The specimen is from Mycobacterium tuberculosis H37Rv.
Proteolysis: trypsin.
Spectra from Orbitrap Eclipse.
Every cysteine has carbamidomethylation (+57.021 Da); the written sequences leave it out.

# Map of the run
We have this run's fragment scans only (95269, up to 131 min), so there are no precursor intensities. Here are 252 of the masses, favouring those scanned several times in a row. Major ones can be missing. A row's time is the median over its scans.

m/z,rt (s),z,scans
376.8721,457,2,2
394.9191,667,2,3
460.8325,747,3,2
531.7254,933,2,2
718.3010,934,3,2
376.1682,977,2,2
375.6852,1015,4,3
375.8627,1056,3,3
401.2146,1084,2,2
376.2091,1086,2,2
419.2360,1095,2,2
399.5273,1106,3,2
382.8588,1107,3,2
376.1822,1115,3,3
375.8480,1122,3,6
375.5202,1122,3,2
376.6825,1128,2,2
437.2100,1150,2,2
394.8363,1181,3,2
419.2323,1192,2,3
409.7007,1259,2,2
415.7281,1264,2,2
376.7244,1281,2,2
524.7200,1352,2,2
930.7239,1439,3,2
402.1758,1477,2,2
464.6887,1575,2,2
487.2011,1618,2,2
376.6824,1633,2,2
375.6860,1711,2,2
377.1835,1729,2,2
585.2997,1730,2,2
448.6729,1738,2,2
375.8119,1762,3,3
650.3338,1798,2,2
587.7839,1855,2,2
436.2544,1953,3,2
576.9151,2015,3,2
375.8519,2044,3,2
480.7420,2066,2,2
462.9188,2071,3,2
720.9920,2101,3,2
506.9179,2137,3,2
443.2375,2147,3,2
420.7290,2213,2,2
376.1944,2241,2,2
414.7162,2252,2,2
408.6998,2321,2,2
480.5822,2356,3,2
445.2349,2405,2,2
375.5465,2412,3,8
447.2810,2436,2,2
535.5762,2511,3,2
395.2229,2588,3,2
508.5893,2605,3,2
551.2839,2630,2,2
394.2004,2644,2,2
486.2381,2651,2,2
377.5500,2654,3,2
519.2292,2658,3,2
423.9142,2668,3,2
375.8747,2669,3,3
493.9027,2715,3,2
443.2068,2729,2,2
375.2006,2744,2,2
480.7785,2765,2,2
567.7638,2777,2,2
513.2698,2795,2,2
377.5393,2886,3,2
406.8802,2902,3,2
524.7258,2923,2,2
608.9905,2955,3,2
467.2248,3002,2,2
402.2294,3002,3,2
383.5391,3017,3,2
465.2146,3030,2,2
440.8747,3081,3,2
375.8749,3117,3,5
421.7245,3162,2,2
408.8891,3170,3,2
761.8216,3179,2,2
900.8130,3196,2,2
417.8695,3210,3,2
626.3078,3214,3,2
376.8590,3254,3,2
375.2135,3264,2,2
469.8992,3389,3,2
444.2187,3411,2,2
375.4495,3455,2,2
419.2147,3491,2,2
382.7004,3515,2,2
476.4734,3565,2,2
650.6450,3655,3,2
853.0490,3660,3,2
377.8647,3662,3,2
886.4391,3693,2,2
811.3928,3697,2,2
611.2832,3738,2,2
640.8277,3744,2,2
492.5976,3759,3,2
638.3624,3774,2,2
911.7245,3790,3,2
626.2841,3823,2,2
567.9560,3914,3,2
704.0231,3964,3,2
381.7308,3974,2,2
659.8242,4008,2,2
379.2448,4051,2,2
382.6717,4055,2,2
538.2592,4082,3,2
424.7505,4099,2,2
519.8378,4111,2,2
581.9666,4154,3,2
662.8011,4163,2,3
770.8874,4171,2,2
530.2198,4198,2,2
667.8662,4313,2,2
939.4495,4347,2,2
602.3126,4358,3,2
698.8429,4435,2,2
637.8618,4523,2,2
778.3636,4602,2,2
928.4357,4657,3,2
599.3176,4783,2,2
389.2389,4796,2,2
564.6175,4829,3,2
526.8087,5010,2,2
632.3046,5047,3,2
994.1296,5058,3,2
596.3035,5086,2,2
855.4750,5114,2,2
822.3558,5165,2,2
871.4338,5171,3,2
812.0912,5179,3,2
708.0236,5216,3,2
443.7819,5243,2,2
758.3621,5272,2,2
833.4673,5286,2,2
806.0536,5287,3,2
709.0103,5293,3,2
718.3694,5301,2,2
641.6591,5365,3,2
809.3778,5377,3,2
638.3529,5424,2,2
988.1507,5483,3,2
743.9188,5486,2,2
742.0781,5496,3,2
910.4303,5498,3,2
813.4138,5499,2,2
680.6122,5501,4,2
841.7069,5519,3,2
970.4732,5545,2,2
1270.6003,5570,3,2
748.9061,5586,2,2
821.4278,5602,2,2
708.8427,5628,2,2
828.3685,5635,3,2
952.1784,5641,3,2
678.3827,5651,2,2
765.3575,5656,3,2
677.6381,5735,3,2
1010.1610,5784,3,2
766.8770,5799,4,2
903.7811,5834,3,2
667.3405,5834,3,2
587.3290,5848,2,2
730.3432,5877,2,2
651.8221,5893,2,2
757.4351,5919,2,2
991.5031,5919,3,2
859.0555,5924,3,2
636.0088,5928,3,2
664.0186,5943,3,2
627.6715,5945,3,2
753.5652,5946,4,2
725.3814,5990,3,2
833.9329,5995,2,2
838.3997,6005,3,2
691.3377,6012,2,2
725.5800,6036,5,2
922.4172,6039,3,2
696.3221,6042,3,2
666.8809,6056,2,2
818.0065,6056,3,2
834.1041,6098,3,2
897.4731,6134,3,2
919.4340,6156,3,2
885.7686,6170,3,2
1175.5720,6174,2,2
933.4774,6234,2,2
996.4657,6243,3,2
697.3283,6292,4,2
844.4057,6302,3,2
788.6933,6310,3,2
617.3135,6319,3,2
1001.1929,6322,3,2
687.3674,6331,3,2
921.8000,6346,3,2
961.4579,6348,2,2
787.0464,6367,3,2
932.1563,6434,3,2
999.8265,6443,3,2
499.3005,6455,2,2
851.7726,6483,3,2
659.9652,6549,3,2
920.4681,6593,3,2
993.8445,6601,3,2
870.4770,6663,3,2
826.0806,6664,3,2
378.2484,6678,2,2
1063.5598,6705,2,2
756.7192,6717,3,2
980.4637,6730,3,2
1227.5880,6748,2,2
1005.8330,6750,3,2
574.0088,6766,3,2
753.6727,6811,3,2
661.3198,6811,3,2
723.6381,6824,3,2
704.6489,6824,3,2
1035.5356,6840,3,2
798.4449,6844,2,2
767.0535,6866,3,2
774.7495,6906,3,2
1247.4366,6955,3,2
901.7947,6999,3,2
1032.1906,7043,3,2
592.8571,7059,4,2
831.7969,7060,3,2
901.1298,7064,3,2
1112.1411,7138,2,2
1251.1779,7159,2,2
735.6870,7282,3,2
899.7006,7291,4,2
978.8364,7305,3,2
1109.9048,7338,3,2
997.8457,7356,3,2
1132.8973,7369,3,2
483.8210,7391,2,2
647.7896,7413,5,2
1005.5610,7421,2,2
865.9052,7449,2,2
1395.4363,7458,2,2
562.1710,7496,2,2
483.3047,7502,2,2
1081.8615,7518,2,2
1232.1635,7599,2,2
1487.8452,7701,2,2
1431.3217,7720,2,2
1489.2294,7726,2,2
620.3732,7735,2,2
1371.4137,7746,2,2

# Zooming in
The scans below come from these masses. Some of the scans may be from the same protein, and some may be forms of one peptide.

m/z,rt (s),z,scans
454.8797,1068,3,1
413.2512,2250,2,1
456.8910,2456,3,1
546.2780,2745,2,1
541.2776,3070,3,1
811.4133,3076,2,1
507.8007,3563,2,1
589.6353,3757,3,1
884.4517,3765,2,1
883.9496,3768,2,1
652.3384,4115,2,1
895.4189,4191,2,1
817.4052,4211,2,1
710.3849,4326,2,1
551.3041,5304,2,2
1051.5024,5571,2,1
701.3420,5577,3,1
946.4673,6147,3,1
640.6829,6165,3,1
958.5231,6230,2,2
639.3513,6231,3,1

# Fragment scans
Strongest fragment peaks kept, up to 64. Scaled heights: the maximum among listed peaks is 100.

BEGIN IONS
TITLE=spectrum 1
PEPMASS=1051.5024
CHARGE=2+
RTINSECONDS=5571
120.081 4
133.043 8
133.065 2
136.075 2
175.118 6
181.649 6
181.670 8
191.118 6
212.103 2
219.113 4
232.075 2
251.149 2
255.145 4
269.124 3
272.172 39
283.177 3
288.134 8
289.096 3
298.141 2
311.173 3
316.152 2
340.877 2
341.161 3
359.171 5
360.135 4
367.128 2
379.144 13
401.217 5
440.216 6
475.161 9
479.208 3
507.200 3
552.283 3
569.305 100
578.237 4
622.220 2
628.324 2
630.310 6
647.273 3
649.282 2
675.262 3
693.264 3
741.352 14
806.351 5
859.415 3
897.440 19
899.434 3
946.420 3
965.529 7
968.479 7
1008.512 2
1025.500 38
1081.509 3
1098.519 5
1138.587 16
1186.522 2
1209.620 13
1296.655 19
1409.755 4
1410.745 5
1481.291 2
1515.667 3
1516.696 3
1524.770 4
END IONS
Sequences that fit: {"AFCAGADLSALGAGVGDPAEPR": "confident"}
From: Probable enoyl-CoA hydratase EchA14 (echA14, P9WNN5)
Fragment ions:
ion	m/z
y1	175.12
y2	272.17
y3	401.22
y5	569.31
y7	741.35
y9	897.44
y10	968.48
y11	1025.50
y12	1138.59
y13	1209.62
y14	1296.66
y16	1524.77
b2	219.11
b3	379.14
b5	507.20
b6	578.24
b7	693.26
b8	806.35
y2-NH3	255.15
y5-NH3	552.28
b7-H2O	675.26
a2	191.12
a5	479.21
internal CA	232.08
internal CAG	289.10
internal PAE	298.14
internal DLS	316.15
internal CAGA	360.14
Imm-F	120.08
Imm-C(cam)	133.04

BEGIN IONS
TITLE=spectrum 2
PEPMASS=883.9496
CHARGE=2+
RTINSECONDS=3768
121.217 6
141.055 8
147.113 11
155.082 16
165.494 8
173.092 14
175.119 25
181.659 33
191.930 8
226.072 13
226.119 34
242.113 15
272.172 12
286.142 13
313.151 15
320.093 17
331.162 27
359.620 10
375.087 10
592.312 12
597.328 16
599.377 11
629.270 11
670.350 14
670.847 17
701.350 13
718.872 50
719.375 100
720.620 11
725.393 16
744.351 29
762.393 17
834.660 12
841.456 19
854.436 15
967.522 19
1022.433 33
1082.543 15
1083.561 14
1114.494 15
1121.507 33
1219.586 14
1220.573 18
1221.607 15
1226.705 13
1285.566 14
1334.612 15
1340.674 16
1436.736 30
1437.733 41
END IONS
Sequences that fit: {"ATASPGSLDLEQHELAK": "confident"}
From: Probable enoyl-CoA hydratase EchA14 (echA14, P9WNN5)
Fragment ions:
ion	m/z
y1	147.11
y6	725.39
y7	854.44
y8	967.52
y9	1082.54
y12^2	670.35
y13	1436.74
y13^2	718.87
y14^2	762.39
b2	173.09
b4	331.16
b2-H2O	155.08
b3-H2O	226.12
b4-H2O	313.15
internal SPG	242.11
y12^2 isotope	670.85
y13 isotope	1437.73

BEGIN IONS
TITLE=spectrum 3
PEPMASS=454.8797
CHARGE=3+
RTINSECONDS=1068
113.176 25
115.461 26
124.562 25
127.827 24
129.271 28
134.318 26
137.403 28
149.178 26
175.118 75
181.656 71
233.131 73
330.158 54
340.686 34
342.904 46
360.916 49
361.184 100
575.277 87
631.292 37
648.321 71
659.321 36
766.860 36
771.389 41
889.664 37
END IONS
Sequences that fit: {"KRGDSDEDVADR": "probable"}
From: Probable fatty-acid-AMP ligase FadD24 (Fatty-acid-AMP synthetase) (Fatty-acid-AMP synthase) (fadD24, O53903)
Fragment ions:
ion	m/z
y1	175.12
y3	361.18
y5	575.28
b6^2	330.16

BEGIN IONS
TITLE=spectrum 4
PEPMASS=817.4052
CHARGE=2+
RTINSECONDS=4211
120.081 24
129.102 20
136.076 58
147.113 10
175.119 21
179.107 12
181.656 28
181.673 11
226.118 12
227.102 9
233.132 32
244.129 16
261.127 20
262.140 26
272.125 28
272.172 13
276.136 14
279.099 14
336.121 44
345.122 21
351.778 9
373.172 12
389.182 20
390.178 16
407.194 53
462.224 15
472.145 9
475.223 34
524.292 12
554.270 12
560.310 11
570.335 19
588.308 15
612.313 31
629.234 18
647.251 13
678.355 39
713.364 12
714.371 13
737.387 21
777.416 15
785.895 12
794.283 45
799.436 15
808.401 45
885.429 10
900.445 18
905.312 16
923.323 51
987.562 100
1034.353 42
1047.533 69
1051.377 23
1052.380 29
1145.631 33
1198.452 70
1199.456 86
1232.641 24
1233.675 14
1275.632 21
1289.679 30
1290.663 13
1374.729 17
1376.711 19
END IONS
Sequences that fit: {"CPSGSGTPLVSYGVPR": "confident"}
From: Probable fatty-acid-AMP ligase FadD24 (Fatty-acid-AMP synthetase) (Fatty-acid-AMP synthase) (fadD24, O53903)
Fragment ions:
ion	m/z
y1	175.12
y2	272.17
y6	678.36
y7	777.42
y9	987.56
y11	1145.63
y13	1289.68
y14	1376.71
y15^2	737.39
b3	345.12
b7	647.25
b7-H2O	629.23
prec-H2O^2	808.40
internal VSYG	407.19
internal PLVSY	560.31
Imm-Y	136.08

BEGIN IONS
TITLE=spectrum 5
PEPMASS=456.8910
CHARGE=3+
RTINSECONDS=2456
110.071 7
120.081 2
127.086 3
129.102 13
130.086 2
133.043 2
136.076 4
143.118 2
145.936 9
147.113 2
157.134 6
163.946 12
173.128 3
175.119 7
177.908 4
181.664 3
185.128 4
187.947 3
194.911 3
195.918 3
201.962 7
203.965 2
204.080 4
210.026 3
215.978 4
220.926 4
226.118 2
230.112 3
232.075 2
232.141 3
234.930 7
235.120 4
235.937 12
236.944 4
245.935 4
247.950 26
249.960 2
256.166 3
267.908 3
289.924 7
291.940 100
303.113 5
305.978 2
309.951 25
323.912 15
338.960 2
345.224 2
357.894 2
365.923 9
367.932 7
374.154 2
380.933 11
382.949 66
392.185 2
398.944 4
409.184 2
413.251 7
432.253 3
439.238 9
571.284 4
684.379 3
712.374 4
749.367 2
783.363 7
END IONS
Sequences that fit: {"CAAIAVPDHGTEK": "probable"}
From: Probable fatty-acid-AMP ligase FadD24 (Fatty-acid-AMP synthetase) (Fatty-acid-AMP synthase) (fadD24, O53903)
Fragment ions:
ion	m/z
y1	147.11
y5	571.28
y7	783.36
y7^2	392.19
b2	232.08
b3	303.11
y1-H2O	129.10
y1-NH3	130.09
a1	133.04
a2	204.08
Imm-H	110.07

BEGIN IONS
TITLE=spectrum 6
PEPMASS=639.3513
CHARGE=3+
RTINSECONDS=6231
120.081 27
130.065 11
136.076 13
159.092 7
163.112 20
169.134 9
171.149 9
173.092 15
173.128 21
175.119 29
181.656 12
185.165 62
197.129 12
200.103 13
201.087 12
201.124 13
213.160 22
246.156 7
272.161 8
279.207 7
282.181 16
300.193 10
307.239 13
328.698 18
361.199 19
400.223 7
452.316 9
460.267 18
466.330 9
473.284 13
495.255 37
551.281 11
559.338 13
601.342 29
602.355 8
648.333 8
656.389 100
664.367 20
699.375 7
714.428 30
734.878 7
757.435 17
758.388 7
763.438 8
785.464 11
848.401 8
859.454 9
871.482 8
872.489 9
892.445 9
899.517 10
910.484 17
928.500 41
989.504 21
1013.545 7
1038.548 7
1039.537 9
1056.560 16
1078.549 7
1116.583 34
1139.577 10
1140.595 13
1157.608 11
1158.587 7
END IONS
Sequences that fit: {"VISIAQFTQGNTPVVWR": "confident"}
From: Iron-sulfur cluster carrier protein (mrp, P9WJN7)
Fragment ions:
ion	m/z
y1	175.12
y2	361.20
y3	460.27
y4	559.34
y5	656.39
y5^2	328.70
y6	757.44
y7	871.48
y8	928.50
y9	1056.56
y10	1157.61
b2	213.16
b3	300.19
y8-H2O	910.48
y9-H2O	1038.55
y9-NH3	1039.54
b3-H2O	282.18
a2	185.17
internal PV-CO	169.13
internal IS-CO	173.13
internal PV	197.13
internal AQ	200.10
internal IS	201.12
internal SIA	272.16
internal SIAQ	400.22
Imm-F	120.08
Imm-W	159.09

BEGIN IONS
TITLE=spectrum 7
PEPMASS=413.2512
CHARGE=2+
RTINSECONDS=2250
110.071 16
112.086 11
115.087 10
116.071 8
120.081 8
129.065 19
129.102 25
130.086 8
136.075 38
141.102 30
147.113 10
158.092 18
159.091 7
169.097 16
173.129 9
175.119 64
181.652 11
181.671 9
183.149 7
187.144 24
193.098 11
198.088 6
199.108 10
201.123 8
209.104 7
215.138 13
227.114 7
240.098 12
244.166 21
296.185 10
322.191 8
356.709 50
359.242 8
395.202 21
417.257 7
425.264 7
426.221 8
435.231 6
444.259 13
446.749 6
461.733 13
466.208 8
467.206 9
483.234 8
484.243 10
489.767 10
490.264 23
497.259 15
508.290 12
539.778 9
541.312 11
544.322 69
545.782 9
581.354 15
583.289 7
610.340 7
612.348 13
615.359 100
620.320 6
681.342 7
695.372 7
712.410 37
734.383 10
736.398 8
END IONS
Sequences that fit: {"LPAGQAIR": "confident"}
From: Probable fatty-acid-AMP ligase FadD24 (Fatty-acid-AMP synthetase) (Fatty-acid-AMP synthase) (fadD24, O53903)
Fragment ions:
ion	m/z
y1	175.12
y3	359.24
y5	544.32
y6	615.36
y7	712.41
y7^2	356.71
y1-NH3	158.09
a2	183.15
Imm-R-NH3	112.09

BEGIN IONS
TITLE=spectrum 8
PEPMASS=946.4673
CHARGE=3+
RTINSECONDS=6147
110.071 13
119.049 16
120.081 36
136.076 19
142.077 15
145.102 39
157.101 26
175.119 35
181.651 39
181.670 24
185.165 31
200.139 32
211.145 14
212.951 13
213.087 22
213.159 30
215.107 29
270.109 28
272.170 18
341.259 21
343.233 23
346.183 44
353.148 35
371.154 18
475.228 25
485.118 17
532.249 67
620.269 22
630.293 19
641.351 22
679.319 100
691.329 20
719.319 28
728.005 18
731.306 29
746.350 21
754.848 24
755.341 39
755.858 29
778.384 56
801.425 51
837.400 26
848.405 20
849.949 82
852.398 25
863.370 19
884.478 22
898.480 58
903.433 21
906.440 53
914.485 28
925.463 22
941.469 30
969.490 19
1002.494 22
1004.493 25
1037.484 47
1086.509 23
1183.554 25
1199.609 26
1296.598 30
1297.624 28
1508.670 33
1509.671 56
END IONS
Sequences that fit: {"IVGVVENM[Oxidation]SGLTLPDGTTMQVFGEGGGR": "probable"}
From: Iron-sulfur cluster carrier protein (mrp, P9WJN7)
Fragment ions:
ion	m/z
y1	175.12
y4	346.18
y5	475.23
y6	532.25
y7	679.32
y8	778.38
y9	906.44
y10	1037.48
y13	1296.60
y15	1508.67
y15^2	754.85
b2	213.16
b10	1002.49
b12-NH3	1199.61
a2	185.17
internal PDG	270.11
internal PDGT	371.15
Imm-F	120.08
y15 isotope	1509.67

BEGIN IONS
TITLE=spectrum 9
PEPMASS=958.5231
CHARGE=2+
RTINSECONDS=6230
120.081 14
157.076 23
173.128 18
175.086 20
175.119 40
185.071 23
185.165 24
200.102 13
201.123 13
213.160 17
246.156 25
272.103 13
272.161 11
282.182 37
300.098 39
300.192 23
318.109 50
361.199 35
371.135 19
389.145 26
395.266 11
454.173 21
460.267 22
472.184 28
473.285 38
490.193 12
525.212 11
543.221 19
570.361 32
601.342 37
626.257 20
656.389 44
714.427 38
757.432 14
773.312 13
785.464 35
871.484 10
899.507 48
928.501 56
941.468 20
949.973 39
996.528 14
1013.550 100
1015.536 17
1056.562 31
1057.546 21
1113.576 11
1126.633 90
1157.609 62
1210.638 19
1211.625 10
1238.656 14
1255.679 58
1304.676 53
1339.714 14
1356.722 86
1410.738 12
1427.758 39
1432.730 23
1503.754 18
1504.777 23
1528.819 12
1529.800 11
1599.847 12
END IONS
The same neutral mass as scan 6, in a different charge state and at about the same time. Recurring here: scan 6's y2, y3, y5, y6, y7, y8, y9 and y10.
Sequences that fit: {"VISIAQFTQGNTPVVWR": "confident"}
From: Iron-sulfur cluster carrier protein (mrp, P9WJN7)
Fragment ions:
ion	m/z
y1	175.12
y2	361.20
y3	460.27
y5	656.39
y6	757.43
y7	871.48
y8	928.50
y9	1056.56
y10	1157.61
y11	1304.68
y12	1432.73
b2	213.16
b3	300.19
b3-H2O	282.18
b4-H2O	395.27
b13-H2O	1339.71
a2	185.17
internal SIA	272.16
Imm-F	120.08

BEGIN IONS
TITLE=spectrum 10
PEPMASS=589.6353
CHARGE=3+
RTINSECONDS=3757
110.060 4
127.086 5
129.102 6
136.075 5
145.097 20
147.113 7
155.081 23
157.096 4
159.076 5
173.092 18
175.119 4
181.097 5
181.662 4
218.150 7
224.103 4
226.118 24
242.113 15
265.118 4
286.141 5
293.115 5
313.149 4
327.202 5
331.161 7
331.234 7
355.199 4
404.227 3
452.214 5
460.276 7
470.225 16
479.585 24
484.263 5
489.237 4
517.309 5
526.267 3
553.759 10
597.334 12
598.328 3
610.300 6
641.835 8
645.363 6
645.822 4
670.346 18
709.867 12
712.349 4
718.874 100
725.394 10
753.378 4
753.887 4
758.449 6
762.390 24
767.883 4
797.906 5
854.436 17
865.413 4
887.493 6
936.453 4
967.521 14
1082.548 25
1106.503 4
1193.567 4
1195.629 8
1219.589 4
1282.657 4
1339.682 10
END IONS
Same neutral mass as scan 2, at another charge and at about the same time. The peaks in common include scan 2's y1, y6, y7, y8, y9, y12^2, y13^2 and y14^2.
Sequences that fit: {"ATASPGSLDLEQHELAK": "confident"}
From: Probable enoyl-CoA hydratase EchA14 (echA14, P9WNN5)
Fragment ions:
ion	m/z
y1	147.11
y2	218.15
y3	331.23
y4	460.28
y5	597.33
y6	725.39
y7	854.44
y8	967.52
y8^2	484.26
y9	1082.55
y10	1195.63
y11	1282.66
y11^2	641.84
y12	1339.68
y12^2	670.35
y13^2	718.87
y14^2	762.39
y15^2	797.91
b2	173.09
b4	331.16
y1-H2O	129.10
y13-H2O^2	709.87
y14-H2O^2	753.38
b2-H2O	155.08
b3-H2O	226.12
b4-H2O	313.15
a2	145.10
internal AS	159.08
internal SPG-H2O	224.10
internal SPG	242.11
internal PGSL	355.20
internal PGSLD	470.23
y14-H2O^2 isotope	753.89

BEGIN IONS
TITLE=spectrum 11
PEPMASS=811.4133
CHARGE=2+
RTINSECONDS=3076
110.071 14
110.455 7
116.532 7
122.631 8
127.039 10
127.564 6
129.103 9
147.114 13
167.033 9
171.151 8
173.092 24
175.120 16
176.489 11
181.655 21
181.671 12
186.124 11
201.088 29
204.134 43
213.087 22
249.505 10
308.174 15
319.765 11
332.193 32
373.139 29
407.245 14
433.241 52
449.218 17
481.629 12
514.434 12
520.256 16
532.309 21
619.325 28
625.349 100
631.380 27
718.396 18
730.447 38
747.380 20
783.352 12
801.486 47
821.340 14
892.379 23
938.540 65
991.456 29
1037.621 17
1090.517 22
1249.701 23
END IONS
Sequences that fit: {"AEGDPDVHAVVVTGAGK": "confident"}
From: Probable enoyl-CoA hydratase EchA14 (echA14, P9WNN5)
Fragment ions:
ion	m/z
y1	147.11
y2	204.13
y4	332.19
y5	433.24
y6	532.31
y7	631.38
y8	730.45
y9	801.49
y10	938.54
y11	1037.62
y13	1249.70
y13^2	625.35
b2	201.09
b4	373.14
b8	821.34
b9	892.38
b10	991.46
b11	1090.52
y1-H2O	129.10
y2-H2O	186.12
a2	173.09
internal DP	213.09
internal VHA	308.17
internal PDVH	449.22
internal PDVHA	520.26
internal PDVHAV	619.33
Imm-H	110.07

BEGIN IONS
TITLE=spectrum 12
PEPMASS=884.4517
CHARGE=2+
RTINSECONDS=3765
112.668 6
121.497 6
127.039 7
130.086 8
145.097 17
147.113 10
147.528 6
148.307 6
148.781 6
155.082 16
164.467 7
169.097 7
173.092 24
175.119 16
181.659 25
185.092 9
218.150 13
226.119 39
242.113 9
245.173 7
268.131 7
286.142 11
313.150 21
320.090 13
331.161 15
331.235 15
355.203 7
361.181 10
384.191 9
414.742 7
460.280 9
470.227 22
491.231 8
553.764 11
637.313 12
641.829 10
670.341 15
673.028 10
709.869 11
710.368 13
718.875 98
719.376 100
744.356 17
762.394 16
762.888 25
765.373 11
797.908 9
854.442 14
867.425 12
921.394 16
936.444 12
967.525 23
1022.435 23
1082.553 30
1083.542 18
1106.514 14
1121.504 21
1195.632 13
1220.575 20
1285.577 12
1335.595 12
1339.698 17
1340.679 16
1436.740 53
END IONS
Sequences that fit: {"ATASPGSLDLEQHELAK isolated at M+1": "confident"}
From: Probable enoyl-CoA hydratase EchA14 (echA14, P9WNN5)
Fragment ions:
ion	m/z
y1	147.11
y2	218.15
y3	331.24
y4	460.28
y7	854.44
y8	967.53
y9	1082.55
y10	1195.63
y11^2	641.83
y12	1339.70
y12^2	670.34
y13	1436.74
y13^2	718.88
y14^2	762.39
y15^2	797.91
b2	173.09
b4	331.16
y1-NH3	130.09
y13-H2O^2	709.87
y13-NH3^2	710.37
b2-H2O	155.08
b3-H2O	226.12
b4-H2O	313.15
a2	145.10
internal SP	185.09
internal SPG	242.11
internal PGSLD	470.23
y13^2 isotope	719.38

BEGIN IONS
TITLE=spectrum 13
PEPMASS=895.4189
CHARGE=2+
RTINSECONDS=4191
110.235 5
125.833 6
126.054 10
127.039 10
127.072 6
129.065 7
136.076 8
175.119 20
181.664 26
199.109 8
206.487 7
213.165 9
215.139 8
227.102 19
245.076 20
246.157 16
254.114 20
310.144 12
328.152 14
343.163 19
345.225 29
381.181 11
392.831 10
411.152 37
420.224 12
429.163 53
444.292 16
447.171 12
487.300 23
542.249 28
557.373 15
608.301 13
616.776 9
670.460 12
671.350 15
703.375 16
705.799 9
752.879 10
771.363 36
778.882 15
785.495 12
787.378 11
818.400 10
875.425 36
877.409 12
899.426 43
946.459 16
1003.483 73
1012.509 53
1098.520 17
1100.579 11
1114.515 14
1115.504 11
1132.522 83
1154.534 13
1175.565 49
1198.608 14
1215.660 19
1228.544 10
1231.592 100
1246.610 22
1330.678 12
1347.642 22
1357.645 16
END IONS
Sequences that fit: {"DTPETAYLQYTSGSTR": "confident"}
From: Probable fatty-acid-AMP ligase FadD24 (Fatty-acid-AMP synthetase) (Fatty-acid-AMP synthase) (fadD24, O53903)
Fragment ions:
ion	m/z
y1	175.12
y4	420.22
y6	608.30
y7	771.36
y8	899.43
y9	1012.51
y10	1175.57
y11	1246.61
y12	1347.64
y14^2	787.38
internal TPE	328.15
Imm-Y	136.08
Likely co-fragmented peptide: DETTIVEGAGDTDAIAGR/2 at m/z 895.93, with b2 245.08, b4 447.17, y5 487.30, y7 703.38, y8 818.40, y9 875.43, y10 946.46, y11 1003.48, y12 1132.52, y13 1231.59

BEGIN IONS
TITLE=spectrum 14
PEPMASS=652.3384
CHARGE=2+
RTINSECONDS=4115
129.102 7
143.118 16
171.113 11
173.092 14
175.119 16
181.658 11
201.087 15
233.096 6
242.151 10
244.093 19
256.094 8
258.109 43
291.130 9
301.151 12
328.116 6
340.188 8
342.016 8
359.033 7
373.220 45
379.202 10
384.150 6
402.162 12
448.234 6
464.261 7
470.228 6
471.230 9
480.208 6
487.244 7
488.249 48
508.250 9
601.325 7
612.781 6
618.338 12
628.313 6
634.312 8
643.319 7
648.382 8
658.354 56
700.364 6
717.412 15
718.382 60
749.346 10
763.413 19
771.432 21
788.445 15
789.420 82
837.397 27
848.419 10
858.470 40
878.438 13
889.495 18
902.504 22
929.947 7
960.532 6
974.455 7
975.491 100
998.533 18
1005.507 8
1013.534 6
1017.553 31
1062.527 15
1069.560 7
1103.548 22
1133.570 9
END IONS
Sequences that fit: {"GLAGM[Oxidation]SLGLDPTR": "confident"}
From: Iron-sulfur cluster carrier protein (mrp, P9WJN7)
Fragment ions:
ion	m/z
y1	175.12
y3	373.22
y4	488.25
y5	601.33
y6	658.35
y7	771.43
y8	858.47
y9	1005.51
y10	1062.53
y11	1133.57
b2	171.11
b3	242.15
y10-CH4SO	998.53
y11-CH4SO	1069.56
b7-H2O	628.31
a2	143.12
Likely co-fragmented peptide: TSVGATAVMVAAAR/2 at m/z 652.85, with y6 618.34, y7 717.41, y8 788.45, y9 889.50, y10 960.53, y11 1017.55

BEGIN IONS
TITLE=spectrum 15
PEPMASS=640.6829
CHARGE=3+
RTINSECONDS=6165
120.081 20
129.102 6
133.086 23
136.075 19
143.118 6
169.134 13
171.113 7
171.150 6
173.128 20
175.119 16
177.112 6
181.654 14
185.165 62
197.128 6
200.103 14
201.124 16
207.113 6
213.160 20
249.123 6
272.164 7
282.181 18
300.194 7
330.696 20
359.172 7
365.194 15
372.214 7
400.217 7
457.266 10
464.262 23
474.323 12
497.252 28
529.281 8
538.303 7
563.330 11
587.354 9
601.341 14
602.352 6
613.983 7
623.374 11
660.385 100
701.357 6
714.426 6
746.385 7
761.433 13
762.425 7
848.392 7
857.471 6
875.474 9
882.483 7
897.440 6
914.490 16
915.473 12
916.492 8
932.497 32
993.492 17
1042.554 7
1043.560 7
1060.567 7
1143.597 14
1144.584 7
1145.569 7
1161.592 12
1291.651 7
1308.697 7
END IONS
Against scan 6, the neutral mass is about 3.99 Da heavier. Recurring here: scan 6's b2, b3 and y1. Shifted by that mass, divided by the ion's charge: that scan's y2 to 365.19, y3 to 464.26, y4 to 563.33, y5 to 660.39, y5^2 to 330.70.
Sequences that fit: {"VISIAQFTQGNTPVVW[Trp->Kynurenin]R": "probable"}
From: Iron-sulfur cluster carrier protein (mrp, P9WJN7)
Fragment ions:
ion	m/z
y1	175.12
y2	365.19
y3	464.26
y4	563.33
y5	660.39
y5^2	330.70
y6	761.43
y7	875.47
y8	932.50
b2	213.16
b3	300.19
y6-H2O^2	372.21
y7-H2O	857.47
y8-H2O	914.49
y8-NH3	915.47
y9-H2O	1042.55
y10-H2O	1143.60
y10-NH3	1144.58
y11-NH3	1291.65
b3-H2O	282.18
a2	185.17
internal PV-CO	169.13
internal IS-CO	173.13
internal PV	197.13
internal AQ	200.10
internal IS	201.12
internal FT	249.12
internal SIAQ	400.22
Imm-F	120.08
y9-H2O isotope	1043.56

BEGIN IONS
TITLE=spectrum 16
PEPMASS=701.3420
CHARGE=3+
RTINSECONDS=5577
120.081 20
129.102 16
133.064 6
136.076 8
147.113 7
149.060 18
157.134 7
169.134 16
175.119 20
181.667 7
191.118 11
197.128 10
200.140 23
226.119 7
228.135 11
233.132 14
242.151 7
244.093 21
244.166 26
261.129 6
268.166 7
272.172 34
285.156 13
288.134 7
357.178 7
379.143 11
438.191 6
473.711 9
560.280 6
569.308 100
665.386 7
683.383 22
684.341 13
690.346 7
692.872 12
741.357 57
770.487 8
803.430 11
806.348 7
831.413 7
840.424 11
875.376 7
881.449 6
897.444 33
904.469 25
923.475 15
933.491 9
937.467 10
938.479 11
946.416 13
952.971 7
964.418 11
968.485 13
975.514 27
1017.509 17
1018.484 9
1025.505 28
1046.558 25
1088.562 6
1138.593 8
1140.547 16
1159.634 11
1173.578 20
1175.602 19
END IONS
Same neutral mass as scan 1, in a different charge state and at about the same time. The peaks in common include that scan's y1, y2, y5, y7, y9, y10, y11 and y12.
Sequences that fit: {"AFCAGADLSALGAGVGDPAEPR": "probable"}
From: Probable enoyl-CoA hydratase EchA14 (echA14, P9WNN5)
Fragment ions:
ion	m/z
y1	175.12
y2	272.17
y5	569.31
y5^2	285.16
y6	684.34
y7	741.36
y8	840.42
y9	897.44
y10	968.49
y11	1025.51
y12	1138.59
b3	379.14
b8	806.35
b10	964.42
b9-H2O	875.38
b10-H2O	946.42
a2	191.12
internal AGV	228.14
internal ALG	242.15
internal GAD	244.09
internal GADL	357.18
Imm-F	120.08

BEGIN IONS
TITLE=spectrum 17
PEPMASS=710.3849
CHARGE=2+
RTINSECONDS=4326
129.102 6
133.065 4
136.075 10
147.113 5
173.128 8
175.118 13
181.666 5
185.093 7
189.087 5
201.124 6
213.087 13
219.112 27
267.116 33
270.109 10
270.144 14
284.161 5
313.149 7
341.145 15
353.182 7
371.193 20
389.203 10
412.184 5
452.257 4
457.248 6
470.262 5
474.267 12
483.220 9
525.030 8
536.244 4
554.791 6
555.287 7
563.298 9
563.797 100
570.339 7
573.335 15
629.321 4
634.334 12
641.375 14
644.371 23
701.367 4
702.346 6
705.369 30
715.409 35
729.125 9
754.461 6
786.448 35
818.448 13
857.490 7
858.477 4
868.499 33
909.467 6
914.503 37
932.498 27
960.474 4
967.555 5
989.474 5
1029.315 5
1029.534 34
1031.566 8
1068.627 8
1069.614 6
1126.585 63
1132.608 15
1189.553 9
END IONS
Sequences that fit: {"STVTVNLAAAM[Oxidation]AVR": "confident"}
From: Iron-sulfur cluster carrier protein (mrp, P9WJN7)
Fragment ions:
ion	m/z
y1	175.12
y5	563.30
y6	634.33
y7	705.37
y8	818.45
y9	932.50
y10	1031.57
y11	1132.61
b2	189.09
b4	389.20
b7	715.41
b8	786.45
y6-CH4SO	570.34
y7-CH4SO	641.38
y8-CH4SO	754.46
y9-CH4SO	868.50
b3-H2O	270.14
b4-H2O	371.19
b5-H2O	470.26

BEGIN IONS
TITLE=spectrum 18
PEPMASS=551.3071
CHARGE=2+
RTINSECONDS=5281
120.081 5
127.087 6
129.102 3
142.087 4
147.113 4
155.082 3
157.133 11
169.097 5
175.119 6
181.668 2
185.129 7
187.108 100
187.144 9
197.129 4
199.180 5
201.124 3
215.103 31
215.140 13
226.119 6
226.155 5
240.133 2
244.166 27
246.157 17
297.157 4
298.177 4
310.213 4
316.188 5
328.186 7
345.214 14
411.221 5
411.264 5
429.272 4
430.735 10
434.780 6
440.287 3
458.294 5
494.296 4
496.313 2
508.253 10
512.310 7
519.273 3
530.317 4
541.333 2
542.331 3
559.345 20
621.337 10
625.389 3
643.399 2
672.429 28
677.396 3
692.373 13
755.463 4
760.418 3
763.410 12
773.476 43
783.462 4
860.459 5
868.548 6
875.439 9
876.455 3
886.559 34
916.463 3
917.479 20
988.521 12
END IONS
Sequences that fit: {"IAGPAALFDAR": "confident"}
From: Probable enoyl-CoA hydratase EchA14 (echA14, P9WNN5)
Fragment ions:
ion	m/z
y1	175.12
y2	246.16
y4	508.25
y5	621.34
y6	692.37
y7	763.41
y8	860.46
y8^2	430.74
y9	917.48
y10	988.52
b2	185.13
a2	157.13
internal AGP	226.12
internal PAA	240.13
internal AGPA	297.16
Imm-F	120.08
Likely co-fragmented peptide: DVLTITLTPK/2 at m/z 550.83, with y1 147.11, b2 215.10, y2 244.17, b3 328.19, y3 345.21, y4 458.29, y5 559.35, y6 672.43, y7 773.48, y8 886.56

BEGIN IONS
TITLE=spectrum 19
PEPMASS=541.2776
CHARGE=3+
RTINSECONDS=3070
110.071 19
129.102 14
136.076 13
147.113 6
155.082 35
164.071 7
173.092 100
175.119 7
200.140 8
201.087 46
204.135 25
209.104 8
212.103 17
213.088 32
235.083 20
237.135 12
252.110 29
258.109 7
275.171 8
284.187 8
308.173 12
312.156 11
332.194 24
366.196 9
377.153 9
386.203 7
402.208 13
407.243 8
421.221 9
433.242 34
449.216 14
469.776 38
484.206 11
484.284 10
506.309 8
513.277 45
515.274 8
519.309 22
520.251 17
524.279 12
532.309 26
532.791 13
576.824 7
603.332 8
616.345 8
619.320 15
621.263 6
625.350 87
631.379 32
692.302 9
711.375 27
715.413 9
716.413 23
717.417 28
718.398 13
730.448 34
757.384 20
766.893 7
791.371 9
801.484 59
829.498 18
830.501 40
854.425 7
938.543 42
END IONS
The same neutral mass as scan 11, at another charge and at about the same time. Shared peaks include scan 11's y4, y5, y6, y7, y8, y9, y10 and y13^2.
Sequences that fit: {"AEGDPDVHAVVVTGAGK": "confident"}
From: Probable enoyl-CoA hydratase EchA14 (echA14, P9WNN5)
Fragment ions:
ion	m/z
y1	147.11
y2	204.14
y3	275.17
y4	332.19
y5	433.24
y6	532.31
y7	631.38
y8	730.45
y9	801.48
y10	938.54
y10^2	469.78
y11^2	519.31
y12^2	576.82
y13^2	625.35
y15^2	711.38
b2	201.09
b3	258.11
y1-H2O	129.10
y13-H2O^2	616.35
y16-H2O^2	766.89
a2	173.09
internal HA	209.10
internal DP	213.09
internal VH	237.14
internal VHA	308.17
internal PDV	312.16
internal VHAV	407.24
internal PDVH	449.22
internal PDVHA	520.25
internal PDVHAV	619.32
Imm-H	110.07

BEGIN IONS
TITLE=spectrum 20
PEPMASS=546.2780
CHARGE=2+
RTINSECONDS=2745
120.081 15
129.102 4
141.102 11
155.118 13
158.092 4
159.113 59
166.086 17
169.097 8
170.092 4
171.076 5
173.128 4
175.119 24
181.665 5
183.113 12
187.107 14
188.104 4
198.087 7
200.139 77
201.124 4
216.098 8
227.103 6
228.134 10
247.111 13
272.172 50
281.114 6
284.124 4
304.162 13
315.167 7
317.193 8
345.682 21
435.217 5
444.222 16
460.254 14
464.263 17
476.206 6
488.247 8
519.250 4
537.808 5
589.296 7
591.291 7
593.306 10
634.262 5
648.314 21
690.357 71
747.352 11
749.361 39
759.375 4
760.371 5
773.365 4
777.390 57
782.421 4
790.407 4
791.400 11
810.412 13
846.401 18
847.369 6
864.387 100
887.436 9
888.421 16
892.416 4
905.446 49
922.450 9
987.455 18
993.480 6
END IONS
Sequences that fit: {"SVQSPEFAAR": "confident"}
From: Probable enoyl-CoA hydratase EchA14 (echA14, P9WNN5)
Fragment ions:
ion	m/z
y1	175.12
y3	317.19
y4	464.26
y5	593.31
y6	690.36
y6^2	345.68
y7	777.39
y8	905.45
b2	187.11
b3	315.17
b8	846.40
y1-NH3	158.09
y7-H2O	759.38
y8-H2O	887.44
y8-NH3	888.42
y8-H2O^2	444.22
b2-H2O	169.10
a2	159.11
internal QS-CO	188.10
internal QS-H2O	198.09
internal VQ-CO	200.14
internal QS	216.10
internal PE	227.10
internal VQ	228.13
Imm-F	120.08

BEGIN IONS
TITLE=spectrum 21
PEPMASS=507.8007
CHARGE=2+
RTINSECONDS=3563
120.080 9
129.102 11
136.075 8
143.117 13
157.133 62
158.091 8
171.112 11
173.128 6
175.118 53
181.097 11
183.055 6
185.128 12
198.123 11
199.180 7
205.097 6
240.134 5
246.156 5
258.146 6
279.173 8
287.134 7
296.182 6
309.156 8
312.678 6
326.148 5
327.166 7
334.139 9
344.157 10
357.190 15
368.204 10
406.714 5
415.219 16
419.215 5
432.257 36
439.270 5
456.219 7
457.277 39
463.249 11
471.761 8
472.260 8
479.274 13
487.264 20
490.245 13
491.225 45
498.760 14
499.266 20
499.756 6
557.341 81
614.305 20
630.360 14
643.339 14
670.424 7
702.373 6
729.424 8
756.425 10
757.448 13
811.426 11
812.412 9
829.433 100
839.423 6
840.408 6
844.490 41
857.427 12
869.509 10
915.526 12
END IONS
Sequences that fit: {"VASSIPTALR": "confident"}
From: Probable fatty-acid-AMP ligase FadD24 (Fatty-acid-AMP synthetase) (Fatty-acid-AMP synthase) (fadD24, O53903)
Fragment ions:
ion	m/z
y1	175.12
y5	557.34
y5^2	279.17
y6	670.42
y7	757.45
y8	844.49
y9	915.53
b2	171.11
b3	258.15
y1-NH3	158.09
b3-H2O	240.13
b4-H2O	327.17
a2	143.12
Likely co-fragmented peptide: TKNNPVLIGEPGVGK/3 at m/z 508.29, with y5 457.28, y7 643.34, y8 756.43, y9 869.51

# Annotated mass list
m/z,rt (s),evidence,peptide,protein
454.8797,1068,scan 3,KRGDSDEDVADR,fadD24
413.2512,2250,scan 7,LPAGQAIR,fadD24
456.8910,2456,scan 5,CAAIAVPDHGTEK,fadD24
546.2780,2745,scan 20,SVQSPEFAAR,echA14
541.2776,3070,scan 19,AEGDPDVHAVVVTGAGK,echA14
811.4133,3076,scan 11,AEGDPDVHAVVVTGAGK,echA14
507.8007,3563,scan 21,VASSIPTALR,fadD24
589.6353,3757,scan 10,ATASPGSLDLEQHELAK,echA14
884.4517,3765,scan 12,ATASPGSLDLEQHELAK isolated at M+1,echA14
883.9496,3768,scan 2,ATASPGSLDLEQHELAK,echA14
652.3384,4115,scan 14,GLAGM[Oxidation]SLGLDPTR,mrp
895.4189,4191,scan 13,DTPETAYLQYTSGSTR,fadD24
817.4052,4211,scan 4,CPSGSGTPLVSYGVPR,fadD24
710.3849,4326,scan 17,STVTVNLAAAM[Oxidation]AVR,mrp
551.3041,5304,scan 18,IAGPAALFDAR,echA14
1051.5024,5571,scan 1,AFCAGADLSALGAGVGDPAEPR,echA14
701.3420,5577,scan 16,AFCAGADLSALGAGVGDPAEPR,echA14
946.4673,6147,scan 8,IVGVVENM[Oxidation]SGLTLPDGTTMQVFGEGGGR,mrp
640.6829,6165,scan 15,VISIAQFTQGNTPVVW[Trp->Kynurenin]R,mrp
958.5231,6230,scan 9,VISIAQFTQGNTPVVWR,mrp
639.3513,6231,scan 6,VISIAQFTQGNTPVVWR,mrp

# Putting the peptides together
- Scans 1, 2, 10, 11, 12, 16, 18, 19 and 20: 5 peptides of Probable enoyl-CoA hydratase EchA14 (echA14, P9WNN5). These scans cover residues 44-82, 123-133, 214-230 and 240-249 of its 256 residues.
- Scans 3, 4, 5, 7, 13 and 21: 6 peptides of Probable fatty-acid-AMP ligase FadD24 (Fatty-acid-AMP synthetase) (Fatty-acid-AMP synthase) (fadD24, O53903). These scans cover residues 2-11, 166-181, 362-385, 494-506 and 515-526 of its 584 residues.
- Scans 6, 8, 9, 14, 15 and 17: 4 peptides of Iron-sulfur cluster carrier protein (mrp, P9WJN7). These scans cover residues 132-145, 188-204, 279-306 and 368-380 of its 381 residues.